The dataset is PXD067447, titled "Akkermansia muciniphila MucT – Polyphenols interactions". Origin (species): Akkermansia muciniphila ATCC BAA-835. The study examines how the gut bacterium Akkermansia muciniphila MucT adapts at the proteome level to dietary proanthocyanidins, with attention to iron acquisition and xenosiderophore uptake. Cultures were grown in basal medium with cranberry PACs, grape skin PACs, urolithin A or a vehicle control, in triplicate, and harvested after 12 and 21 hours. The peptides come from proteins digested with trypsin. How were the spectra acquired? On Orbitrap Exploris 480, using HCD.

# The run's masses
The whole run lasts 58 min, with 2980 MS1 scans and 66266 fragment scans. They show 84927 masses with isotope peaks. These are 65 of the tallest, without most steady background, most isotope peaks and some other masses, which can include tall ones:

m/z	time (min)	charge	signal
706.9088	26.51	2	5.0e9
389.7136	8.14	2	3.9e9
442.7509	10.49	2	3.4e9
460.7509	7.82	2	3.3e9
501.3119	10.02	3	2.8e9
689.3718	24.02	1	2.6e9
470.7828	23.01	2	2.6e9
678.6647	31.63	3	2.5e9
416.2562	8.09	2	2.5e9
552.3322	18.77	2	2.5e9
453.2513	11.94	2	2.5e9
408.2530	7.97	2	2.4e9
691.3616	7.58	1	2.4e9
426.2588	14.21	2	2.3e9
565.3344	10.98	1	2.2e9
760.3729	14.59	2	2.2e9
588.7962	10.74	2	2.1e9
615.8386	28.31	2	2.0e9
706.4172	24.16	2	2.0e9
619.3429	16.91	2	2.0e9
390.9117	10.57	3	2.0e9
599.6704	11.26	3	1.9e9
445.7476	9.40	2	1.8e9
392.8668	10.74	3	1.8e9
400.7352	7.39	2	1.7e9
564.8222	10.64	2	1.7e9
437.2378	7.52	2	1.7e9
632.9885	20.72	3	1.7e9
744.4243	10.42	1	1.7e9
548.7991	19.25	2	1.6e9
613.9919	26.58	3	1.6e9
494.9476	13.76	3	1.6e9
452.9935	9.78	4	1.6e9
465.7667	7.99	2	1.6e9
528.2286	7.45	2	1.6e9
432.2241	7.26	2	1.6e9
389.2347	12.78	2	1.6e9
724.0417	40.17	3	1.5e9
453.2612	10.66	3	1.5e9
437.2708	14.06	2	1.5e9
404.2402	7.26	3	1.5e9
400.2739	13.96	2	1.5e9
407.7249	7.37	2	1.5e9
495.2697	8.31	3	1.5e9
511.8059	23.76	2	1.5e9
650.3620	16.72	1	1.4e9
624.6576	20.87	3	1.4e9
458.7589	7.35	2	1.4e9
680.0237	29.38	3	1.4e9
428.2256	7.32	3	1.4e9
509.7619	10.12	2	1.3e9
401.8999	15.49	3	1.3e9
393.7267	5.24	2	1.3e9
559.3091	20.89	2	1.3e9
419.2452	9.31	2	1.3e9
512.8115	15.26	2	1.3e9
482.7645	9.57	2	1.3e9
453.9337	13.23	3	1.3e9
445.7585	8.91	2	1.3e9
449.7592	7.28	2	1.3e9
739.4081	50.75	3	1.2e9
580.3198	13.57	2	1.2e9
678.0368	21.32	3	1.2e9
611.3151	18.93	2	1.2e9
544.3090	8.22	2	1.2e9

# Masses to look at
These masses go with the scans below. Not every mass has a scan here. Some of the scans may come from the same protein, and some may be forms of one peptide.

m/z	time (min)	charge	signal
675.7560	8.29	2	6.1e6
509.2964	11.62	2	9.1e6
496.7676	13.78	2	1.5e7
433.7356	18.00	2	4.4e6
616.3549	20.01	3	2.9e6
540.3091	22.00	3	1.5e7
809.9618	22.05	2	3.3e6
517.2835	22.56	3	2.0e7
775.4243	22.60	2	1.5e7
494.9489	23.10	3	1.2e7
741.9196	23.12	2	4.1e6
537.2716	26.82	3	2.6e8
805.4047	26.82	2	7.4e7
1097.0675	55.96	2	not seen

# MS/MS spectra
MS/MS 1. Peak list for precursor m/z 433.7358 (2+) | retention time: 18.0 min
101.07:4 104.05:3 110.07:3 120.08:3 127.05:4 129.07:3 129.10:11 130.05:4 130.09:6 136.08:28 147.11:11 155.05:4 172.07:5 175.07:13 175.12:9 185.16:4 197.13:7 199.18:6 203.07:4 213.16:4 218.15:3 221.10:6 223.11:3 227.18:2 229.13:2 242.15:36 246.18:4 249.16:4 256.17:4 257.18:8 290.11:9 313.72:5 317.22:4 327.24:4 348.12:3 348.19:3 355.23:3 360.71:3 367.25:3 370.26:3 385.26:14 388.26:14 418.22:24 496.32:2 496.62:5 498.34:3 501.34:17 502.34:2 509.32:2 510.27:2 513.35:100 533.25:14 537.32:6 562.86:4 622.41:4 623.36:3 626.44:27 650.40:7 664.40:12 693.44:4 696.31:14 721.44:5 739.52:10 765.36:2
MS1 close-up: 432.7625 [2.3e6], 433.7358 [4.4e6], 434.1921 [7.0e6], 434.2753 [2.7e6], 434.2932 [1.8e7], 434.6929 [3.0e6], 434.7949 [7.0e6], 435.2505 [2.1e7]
Identified fragments:
- y1-H2O, 129.10
- y1-NH3, 130.09
- immonium Y, 136.08
- y1, 147.11
- a2, 175.07
- b2, 203.07
- y2, 246.18
- IAA internal, 256.17
- y3, 317.22
- b3-H2O, 348.12
- YIA internal, 348.19
- y4, 388.26
- y5, 501.34
- y6, 664.40
Best hit: DSYIAAVK, 99%
Likely interfering peptide: GALLPLRK [z=2] - b2 129.07, b3 242.15, b4 355.23, y4 513.35, y5 626.44, y6 739.52

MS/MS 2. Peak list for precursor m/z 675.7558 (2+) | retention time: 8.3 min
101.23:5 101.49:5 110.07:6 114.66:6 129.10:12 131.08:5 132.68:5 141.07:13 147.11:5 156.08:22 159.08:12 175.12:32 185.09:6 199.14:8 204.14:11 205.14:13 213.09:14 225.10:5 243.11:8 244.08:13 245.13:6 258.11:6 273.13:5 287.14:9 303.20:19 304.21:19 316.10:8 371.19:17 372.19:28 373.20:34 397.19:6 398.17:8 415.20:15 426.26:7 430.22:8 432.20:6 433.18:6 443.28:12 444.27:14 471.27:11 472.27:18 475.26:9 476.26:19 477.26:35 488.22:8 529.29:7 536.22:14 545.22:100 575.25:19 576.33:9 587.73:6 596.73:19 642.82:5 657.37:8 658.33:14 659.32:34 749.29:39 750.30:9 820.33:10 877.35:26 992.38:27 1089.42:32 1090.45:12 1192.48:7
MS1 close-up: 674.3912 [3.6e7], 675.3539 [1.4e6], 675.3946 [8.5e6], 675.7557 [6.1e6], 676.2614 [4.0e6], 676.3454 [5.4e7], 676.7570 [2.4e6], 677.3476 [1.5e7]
Identified fragments:
- immonium H, 110.07
- a2, 131.08
- b2-H2O, 141.07
- y1, 156.08
- b2, 159.08
- PD-CO internal, 185.09
- PD internal, 213.09
- y2-H2O, 225.10
- y2, 243.11
- b3-H2O, 244.08
- CPD internal, 316.10
- y5, 488.22
- y11-H2O²⁺, 536.22
- y11²⁺, 545.22
- y6, 575.25
- y12-H2O²⁺, 587.73
- y12²⁺, 596.73
- y7, 749.29
- y8, 820.33
- y9, 877.35
- y10, 992.38
- y11, 1089.42
Best hit: ASCPDGAC[Propionamide]SSSASH, 90%

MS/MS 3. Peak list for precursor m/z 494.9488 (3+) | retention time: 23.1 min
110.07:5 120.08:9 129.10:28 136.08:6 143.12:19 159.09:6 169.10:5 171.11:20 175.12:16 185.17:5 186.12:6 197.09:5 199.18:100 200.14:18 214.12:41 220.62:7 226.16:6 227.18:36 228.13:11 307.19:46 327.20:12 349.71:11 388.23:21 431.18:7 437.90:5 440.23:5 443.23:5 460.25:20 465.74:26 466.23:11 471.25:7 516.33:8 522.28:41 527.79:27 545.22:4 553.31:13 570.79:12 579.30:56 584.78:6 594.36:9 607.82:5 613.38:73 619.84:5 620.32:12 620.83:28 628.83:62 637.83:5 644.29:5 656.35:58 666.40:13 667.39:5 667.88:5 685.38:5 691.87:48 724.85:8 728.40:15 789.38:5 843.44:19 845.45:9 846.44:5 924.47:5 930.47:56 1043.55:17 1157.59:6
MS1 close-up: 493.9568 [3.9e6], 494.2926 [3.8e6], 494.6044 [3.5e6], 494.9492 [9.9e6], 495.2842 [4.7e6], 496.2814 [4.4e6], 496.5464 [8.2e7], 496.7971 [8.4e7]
Identified fragments:
- y1, 175.12
- KG internal, 186.12
- a2, 199.18
- NL-CO internal, 200.14
- VN internal, 214.12
- PK internal, 226.16
- b2, 227.18
- NL internal, 228.13
- y6²⁺, 307.19
- IVN internal, 327.20
- y4, 388.23
- LSDD internal, 431.18
- y9²⁺, 465.74
- y5, 516.33
- y10²⁺, 522.28
- y11-NH3²⁺, 570.79
- y11²⁺, 579.30
- y6, 613.38
- y12-NH3²⁺, 620.32
- y12²⁺, 628.83
- y13²⁺, 685.38
- y7, 728.40
- y8, 843.44
- y9, 930.47
- y10, 1043.55
- y11, 1157.59
Best hit: LIVNLSDDPKGGVR, 99%

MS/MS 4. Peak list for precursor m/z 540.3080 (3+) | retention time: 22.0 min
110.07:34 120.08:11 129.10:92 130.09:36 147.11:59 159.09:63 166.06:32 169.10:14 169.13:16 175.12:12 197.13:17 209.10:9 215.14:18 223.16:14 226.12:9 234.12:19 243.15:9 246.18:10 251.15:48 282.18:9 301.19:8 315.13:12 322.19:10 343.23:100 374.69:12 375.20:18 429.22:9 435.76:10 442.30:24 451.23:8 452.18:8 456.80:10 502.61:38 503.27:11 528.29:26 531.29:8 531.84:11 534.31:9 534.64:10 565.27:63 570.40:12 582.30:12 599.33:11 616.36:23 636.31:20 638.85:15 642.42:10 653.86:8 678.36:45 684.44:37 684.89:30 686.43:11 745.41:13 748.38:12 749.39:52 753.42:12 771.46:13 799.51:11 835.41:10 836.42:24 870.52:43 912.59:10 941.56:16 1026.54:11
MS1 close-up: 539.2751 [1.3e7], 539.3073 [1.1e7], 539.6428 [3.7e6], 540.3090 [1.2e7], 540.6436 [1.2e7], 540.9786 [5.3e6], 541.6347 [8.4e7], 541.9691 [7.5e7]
Identified fragments:
- immonium H, 110.07
- y1-H2O, 129.10
- y1-NH3, 130.09
- y1, 147.11
- immonium W, 159.09
- VP-CO internal, 169.13
- VP internal, 197.13
- HA internal, 209.10
- a2, 223.16
- b4²⁺, 226.12
- NK internal, 243.15
- y2, 246.18
- b2, 251.15
- AEN internal, 315.13
- b3, 322.19
- y3, 343.23
- WNK internal, 429.22
- y7²⁺, 435.76
- y4, 442.30
- b4, 451.23
- y13³⁺, 502.61
- WNKV internal, 528.29
- precursor-H2O³⁺, 534.31
- precursor-NH3³⁺, 534.64
- b5, 565.27
- y5, 570.40
- b11²⁺, 638.85
- b6, 678.36
- y6, 684.44
- y12²⁺, 684.89
- b7, 749.39
- y13²⁺, 753.42
- y7, 870.52
- y8, 941.56
Best hit: IHAENLAWNKVPVK, 99%

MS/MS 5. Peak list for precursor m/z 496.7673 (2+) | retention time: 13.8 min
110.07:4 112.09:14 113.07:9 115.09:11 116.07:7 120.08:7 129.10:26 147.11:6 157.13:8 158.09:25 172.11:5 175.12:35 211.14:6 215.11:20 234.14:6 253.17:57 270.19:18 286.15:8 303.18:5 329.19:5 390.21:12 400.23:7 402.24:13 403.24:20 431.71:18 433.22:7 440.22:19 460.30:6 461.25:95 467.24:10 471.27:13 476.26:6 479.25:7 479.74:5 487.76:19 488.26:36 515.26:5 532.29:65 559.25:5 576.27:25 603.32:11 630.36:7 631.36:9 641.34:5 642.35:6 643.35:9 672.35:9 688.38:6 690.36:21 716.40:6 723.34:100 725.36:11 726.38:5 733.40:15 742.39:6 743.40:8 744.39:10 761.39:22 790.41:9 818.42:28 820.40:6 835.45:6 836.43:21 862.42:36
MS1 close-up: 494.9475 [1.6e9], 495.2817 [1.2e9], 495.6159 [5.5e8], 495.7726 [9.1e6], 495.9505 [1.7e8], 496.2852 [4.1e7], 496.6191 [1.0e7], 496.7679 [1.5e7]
Identified fragments:
- immonium R-NH3, 112.09
- immonium F, 120.08
- y1-NH3, 158.09
- y1, 175.12
- y2-NH3, 215.11
- b2-NH3, 253.17
- b2, 270.19
- y3-NH3, 286.15
- y3, 303.18
- y4, 390.21
- b3-NH3, 400.23
- y8-NH3²⁺, 431.71
- y8²⁺, 440.22
- y5, 461.25
- precursor-H2O²⁺, 487.76
- precursor-NH3²⁺, 488.26
- b4-NH3, 515.26
- b4, 532.29
- y6-NH3, 559.25
- y6, 576.27
- b5, 603.32
- b6-H2O, 672.35
- b6, 690.36
- y7, 723.34
- b7, 761.39
- b8, 818.42
- y8-NH3, 862.42
Best hit: IRFDASAGR, 99%

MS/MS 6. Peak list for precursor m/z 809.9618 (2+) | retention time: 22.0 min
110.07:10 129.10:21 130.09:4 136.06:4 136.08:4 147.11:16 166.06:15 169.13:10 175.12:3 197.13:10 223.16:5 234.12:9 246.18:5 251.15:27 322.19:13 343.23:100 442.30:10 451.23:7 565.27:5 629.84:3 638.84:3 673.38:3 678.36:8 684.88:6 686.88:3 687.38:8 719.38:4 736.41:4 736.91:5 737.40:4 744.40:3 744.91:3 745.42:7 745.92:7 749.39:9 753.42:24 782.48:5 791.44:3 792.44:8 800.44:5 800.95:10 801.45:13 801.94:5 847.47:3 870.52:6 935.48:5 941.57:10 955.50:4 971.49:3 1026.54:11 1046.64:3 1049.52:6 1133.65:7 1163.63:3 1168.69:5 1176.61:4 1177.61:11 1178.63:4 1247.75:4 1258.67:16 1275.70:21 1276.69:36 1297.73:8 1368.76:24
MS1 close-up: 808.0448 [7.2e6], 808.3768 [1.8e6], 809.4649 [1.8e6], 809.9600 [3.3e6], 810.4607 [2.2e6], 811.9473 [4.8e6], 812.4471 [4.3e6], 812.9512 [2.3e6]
The same neutral mass as scan 4, in a different charge state and at about the same time. Shared peaks include scan 4's y1, y2, y3, y4, y7, y8, y12²⁺ and y13²⁺.
Identified fragments:
- immonium H, 110.07
- y1-H2O, 129.10
- y1-NH3, 130.09
- y1, 147.11
- VP-CO internal, 169.13
- VP internal, 197.13
- a2, 223.16
- y2, 246.18
- b2, 251.15
- b3, 322.19
- y3, 343.23
- y4, 442.30
- b4, 451.23
- b5, 565.27
- b11-H2O²⁺, 629.84
- b11²⁺, 638.84
- b6, 678.36
- y12²⁺, 684.88
- b12²⁺, 687.38
- b13²⁺, 736.91
- y13-H2O²⁺, 744.40
- y13-NH3²⁺, 744.91
- b7, 749.39
- y13²⁺, 753.42
- precursor-H2O²⁺, 800.95
- precursor-NH3²⁺, 801.45
- y7, 870.52
- b8, 935.48
- y8, 941.57
- b9, 1049.52
- y10, 1168.69
- b10, 1177.61
- b11-H2O, 1258.67
- b11, 1276.69
- y11, 1297.73
- y12, 1368.76
Best hit: IHAENLAWNKVPVK, 99%

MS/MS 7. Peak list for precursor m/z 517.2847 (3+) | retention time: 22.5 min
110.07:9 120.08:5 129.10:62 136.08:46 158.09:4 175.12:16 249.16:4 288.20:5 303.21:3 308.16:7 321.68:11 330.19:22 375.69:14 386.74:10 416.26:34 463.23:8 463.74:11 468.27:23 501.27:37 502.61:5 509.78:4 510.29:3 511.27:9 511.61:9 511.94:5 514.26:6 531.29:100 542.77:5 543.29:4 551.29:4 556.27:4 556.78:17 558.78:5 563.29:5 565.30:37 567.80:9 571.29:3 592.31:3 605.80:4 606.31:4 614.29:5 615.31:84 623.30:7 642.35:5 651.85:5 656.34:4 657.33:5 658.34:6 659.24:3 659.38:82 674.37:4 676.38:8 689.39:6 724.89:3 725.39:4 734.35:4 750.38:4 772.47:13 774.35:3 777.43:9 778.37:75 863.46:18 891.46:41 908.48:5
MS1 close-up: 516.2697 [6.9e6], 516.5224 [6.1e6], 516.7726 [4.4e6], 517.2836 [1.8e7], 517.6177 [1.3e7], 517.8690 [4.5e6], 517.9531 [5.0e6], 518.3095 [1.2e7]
Identified fragments:
- immonium Y, 136.08
- y1-NH3, 158.09
- y1, 175.12
- y2, 288.20
- b5²⁺, 308.16
- y5-NH3²⁺, 321.68
- y5²⁺, 330.19
- y6²⁺, 386.74
- y3, 416.26
- y7²⁺, 468.27
- precursor-H2O³⁺, 511.27
- precursor-NH3³⁺, 511.61
- y4-NH3, 514.26
- y4, 531.29
- b9²⁺, 567.80
- b5, 615.31
- y5-NH3, 642.35
- y5, 659.38
- a6, 750.38
- y6, 772.47
- b6, 778.37
- a7, 863.46
- b7, 891.46
Best hit: TERLDYLKDQLR, 99%

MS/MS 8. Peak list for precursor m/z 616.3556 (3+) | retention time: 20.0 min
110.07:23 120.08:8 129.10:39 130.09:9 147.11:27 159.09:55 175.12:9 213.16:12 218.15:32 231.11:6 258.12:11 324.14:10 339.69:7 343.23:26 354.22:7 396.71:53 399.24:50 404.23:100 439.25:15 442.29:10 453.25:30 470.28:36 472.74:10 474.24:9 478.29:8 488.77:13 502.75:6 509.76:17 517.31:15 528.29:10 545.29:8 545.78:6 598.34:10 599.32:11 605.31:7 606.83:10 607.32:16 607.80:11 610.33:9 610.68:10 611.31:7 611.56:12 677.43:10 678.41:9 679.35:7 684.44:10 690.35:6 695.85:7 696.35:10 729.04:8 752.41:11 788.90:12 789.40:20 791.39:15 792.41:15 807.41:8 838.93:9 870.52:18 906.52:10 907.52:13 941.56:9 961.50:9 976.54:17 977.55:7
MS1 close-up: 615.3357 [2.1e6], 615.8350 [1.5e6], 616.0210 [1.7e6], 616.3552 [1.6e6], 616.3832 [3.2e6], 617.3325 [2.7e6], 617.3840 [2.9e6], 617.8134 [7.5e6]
Identified fragments:
- immonium H, 110.07
- y1-H2O, 129.10
- y1-NH3, 130.09
- y1, 147.11
- immonium W, 159.09
- b6²⁺, 339.69
- y3, 343.23
- b7²⁺, 396.71
- b8²⁺, 453.25
- b4, 478.29
- b9²⁺, 488.77
- WNKV internal, 528.29
- y6, 684.44
- b13²⁺, 752.41
- b7, 792.41
- y7, 870.52
- y8, 941.56
- b9, 976.54
Best hit: ARIHAENLAWNKVPVK isolated at M+1, 99%

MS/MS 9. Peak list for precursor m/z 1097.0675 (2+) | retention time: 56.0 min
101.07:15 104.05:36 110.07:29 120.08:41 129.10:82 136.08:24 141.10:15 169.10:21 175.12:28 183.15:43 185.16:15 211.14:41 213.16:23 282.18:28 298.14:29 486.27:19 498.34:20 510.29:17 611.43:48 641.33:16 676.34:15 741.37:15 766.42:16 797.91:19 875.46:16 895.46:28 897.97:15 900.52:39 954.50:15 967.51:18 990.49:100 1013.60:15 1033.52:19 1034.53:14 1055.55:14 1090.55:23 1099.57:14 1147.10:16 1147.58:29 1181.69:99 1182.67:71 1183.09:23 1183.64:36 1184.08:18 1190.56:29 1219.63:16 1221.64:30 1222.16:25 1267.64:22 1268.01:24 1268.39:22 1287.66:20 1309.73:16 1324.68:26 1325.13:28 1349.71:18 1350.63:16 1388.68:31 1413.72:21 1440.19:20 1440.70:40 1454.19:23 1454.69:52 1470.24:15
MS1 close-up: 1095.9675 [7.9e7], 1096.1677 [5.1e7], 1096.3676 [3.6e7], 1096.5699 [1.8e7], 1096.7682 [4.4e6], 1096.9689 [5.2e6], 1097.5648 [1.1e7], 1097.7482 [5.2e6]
Identified fragments: no ion series assigned
Best hit: no reliable match

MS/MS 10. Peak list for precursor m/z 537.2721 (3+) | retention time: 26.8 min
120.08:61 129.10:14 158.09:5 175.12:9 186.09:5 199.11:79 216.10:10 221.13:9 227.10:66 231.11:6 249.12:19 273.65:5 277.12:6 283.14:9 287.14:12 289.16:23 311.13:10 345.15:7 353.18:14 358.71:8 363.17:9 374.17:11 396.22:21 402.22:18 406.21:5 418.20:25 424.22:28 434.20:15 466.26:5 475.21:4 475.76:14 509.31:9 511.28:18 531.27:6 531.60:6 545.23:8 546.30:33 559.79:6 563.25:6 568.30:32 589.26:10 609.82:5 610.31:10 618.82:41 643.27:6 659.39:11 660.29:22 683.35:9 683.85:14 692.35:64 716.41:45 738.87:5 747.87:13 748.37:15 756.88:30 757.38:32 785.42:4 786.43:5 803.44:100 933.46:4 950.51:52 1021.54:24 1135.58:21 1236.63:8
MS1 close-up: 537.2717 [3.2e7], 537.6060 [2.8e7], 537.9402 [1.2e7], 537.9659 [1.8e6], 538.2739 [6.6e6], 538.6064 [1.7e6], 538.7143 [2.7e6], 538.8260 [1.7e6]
Identified fragments:
- immonium F, 120.08
- y1-NH3, 158.09
- y1, 175.12
- NA internal, 186.09
- a2, 199.11
- TN internal, 216.10
- FT-CO internal, 221.13
- b2, 227.10
- FT-H2O internal, 231.11
- FT internal, 249.12
- y4²⁺, 273.65
- EF internal, 277.12
- TNA internal, 287.14
- y2, 289.16
- FTN-H2O internal, 345.15
- y6²⁺, 358.71
- FTN internal, 363.17
- b3, 374.17
- y7²⁺, 402.22
- y3, 418.20
- FTNA internal, 434.20
- y8²⁺, 475.76
- y9²⁺, 511.28
- precursor-H2O³⁺, 531.27
- precursor-NH3³⁺, 531.60
- y4, 546.30
- y10-NH3²⁺, 559.79
- y10²⁺, 568.30
- b5, 589.26
- y11-H2O²⁺, 609.82
- y11-NH3²⁺, 610.31
- y11²⁺, 618.82
- b6-NH3, 643.27
- y5, 659.39
- b6, 660.29
- y12-H2O²⁺, 683.35
- y12-NH3²⁺, 683.85
- y12²⁺, 692.35
- y6, 716.41
- y13-H2O²⁺, 747.87
- y13-NH3²⁺, 748.37
- y13²⁺, 756.88
- y13²⁺ isotope, 757.38
- y7-H2O, 785.42
- y7, 803.44
- y8, 950.51
- y9, 1021.54
- y10, 1135.58
- y11, 1236.63
Best hit: PEFTNAFSGLKENR, 99%

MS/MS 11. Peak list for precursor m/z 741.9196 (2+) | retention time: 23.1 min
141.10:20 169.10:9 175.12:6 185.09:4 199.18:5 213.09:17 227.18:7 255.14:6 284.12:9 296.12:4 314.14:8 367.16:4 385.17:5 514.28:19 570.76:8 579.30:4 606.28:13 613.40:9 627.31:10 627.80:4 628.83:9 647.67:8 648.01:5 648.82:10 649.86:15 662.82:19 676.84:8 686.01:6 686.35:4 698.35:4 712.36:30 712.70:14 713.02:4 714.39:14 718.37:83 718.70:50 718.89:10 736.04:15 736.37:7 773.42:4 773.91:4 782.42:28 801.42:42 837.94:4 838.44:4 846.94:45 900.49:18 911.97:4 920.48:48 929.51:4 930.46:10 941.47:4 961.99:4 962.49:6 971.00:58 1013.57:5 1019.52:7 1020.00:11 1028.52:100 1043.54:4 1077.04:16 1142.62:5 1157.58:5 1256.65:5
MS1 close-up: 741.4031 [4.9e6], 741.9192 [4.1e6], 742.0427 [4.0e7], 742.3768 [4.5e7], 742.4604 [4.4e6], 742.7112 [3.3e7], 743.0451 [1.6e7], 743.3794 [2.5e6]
Same neutral mass as scan 3, in a different charge state and at about the same time. Recurring here: that scan's b2, y1, y9, y10, y11, y11²⁺ and y12²⁺.
Identified fragments:
- y1, 175.12
- a2, 199.18
- b2, 227.18
- y11²⁺, 579.30
- y12²⁺, 628.83
- y9, 930.46
- y10, 1043.54
- y11, 1157.58
- y12, 1256.65
Best hit: LIVNLSDDPKGGVR, 90%
Likely interfering peptide: APDTFEQHRELVSSIGNAPR [z=3] - b2 169.10, b3 284.12, b4 385.17, y5 514.28, y7 714.39, y8 801.42, y9 900.49, y10 1013.57, y11 1142.62

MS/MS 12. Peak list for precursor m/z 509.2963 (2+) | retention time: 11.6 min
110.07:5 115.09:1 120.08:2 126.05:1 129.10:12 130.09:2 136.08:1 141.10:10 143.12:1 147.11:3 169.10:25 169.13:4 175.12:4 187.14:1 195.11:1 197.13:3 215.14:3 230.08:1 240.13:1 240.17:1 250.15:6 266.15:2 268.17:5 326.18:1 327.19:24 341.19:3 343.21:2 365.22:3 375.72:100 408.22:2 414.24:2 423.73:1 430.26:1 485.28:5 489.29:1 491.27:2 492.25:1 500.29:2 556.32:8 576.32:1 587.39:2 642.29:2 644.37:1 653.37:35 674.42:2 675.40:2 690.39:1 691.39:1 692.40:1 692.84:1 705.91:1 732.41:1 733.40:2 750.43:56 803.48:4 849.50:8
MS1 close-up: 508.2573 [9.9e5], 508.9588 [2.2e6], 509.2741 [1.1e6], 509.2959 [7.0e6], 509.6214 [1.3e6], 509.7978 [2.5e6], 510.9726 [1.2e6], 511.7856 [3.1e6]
Identified fragments:
- a2, 141.10
- b2, 169.10
- PV-CO internal, 169.13
- y1, 175.12
- PP internal, 195.11
- PV internal, 197.13
- PAA internal, 240.13
- a3, 240.17
- b3-H2O, 250.15
- PPA internal, 266.15
- b3, 268.17
- y3-NH3, 326.18
- y7²⁺, 327.19
- y3, 343.21
- b4, 365.22
- y8²⁺, 375.72
- PPAAA internal, 408.22
- y4, 414.24
- y5, 485.28
- precursor-H2O²⁺, 500.29
- y6, 556.32
- y7, 653.37
- y8-NH3, 733.40
- y8, 750.43
- y9, 849.50
Best hit: APVPPAAAPAR, 99%

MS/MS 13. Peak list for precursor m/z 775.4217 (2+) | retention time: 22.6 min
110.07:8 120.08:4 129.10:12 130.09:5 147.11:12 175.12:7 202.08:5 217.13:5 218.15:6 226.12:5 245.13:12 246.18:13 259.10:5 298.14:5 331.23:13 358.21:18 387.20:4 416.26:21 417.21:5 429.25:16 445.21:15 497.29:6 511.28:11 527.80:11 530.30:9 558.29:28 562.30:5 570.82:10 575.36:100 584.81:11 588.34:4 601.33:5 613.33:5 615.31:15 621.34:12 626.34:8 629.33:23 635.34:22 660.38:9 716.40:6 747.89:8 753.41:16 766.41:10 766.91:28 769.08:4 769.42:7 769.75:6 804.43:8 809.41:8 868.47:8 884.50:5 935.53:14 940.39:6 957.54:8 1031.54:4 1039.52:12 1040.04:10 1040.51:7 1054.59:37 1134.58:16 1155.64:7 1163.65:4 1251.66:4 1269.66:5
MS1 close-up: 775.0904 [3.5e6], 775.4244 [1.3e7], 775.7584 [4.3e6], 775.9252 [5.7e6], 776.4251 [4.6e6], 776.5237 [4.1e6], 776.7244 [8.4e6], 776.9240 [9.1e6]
Same neutral mass as scan 7, at another charge and at about the same time. The peaks in common include that scan's b5, y1 and y3.
Identified fragments:
- y1, 175.12
- b3, 387.20
- y3, 416.26
- b5, 615.31
- y10²⁺, 660.38
- precursor-H2O²⁺, 766.41
- precursor-NH3²⁺, 766.91
- y7, 935.53
- b9, 1134.58
- y9, 1163.65
Best hit: TERLDYLKDQLR, 90%

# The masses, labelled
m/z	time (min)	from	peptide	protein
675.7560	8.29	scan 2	ASCPDGAC[Propionamide]SSSASH	Rubrerythrin diiron-binding domain-containing protein (B2UP94)
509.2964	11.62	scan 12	APVPPAAAPAR	Uncharacterized protein (B2UN35)
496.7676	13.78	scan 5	IRFDASAGR	Uncharacterized protein (B2UN35)
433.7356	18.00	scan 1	DSYIAAVK	Methionine synthase (B2UNQ8)
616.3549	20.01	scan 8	ARIHAENLAWNKVPVK isolated at M+1	Uncharacterized protein (B2UN35)
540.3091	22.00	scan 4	IHAENLAWNKVPVK	Uncharacterized protein (B2UN35)
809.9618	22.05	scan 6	IHAENLAWNKVPVK	Uncharacterized protein (B2UN35)
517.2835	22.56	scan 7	TERLDYLKDQLR	Methionine synthase (B2UNQ8)
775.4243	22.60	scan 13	TERLDYLKDQLR	Methionine synthase (B2UNQ8)
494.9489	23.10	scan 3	LIVNLSDDPKGGVR	Uncharacterized protein (B2UN35)
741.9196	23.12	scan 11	LIVNLSDDPKGGVR	Uncharacterized protein (B2UN35)
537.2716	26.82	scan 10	PEFTNAFSGLKENR	Rubrerythrin diiron-binding domain-containing protein (B2UP94)
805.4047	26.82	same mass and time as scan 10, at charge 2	PEFTNAFSGLKENR	Rubrerythrin diiron-binding domain-containing protein (B2UP94)
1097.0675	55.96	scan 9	not assigned	-

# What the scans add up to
- Scans 1, 7 and 13: 2 peptides of Methionine synthase (Amuc_1961, B2UNQ8). These scans cover residues 7-18 and 911-918 of its 1253 residues.
- Scans 2 and 10: 2 peptides of Rubrerythrin diiron-binding domain-containing protein (Amuc_2055, B2UP94). These scans cover residues 2-15 and 101-114 of its 114 residues.
- Scans 3, 4, 5, 6, 8, 11 and 12: 5 peptides of Uncharacterized protein (Amuc_1828, B2UN35). These scans cover residues 211-224, 565-580, 804-812 and 1041-1051 of its 1053 residues.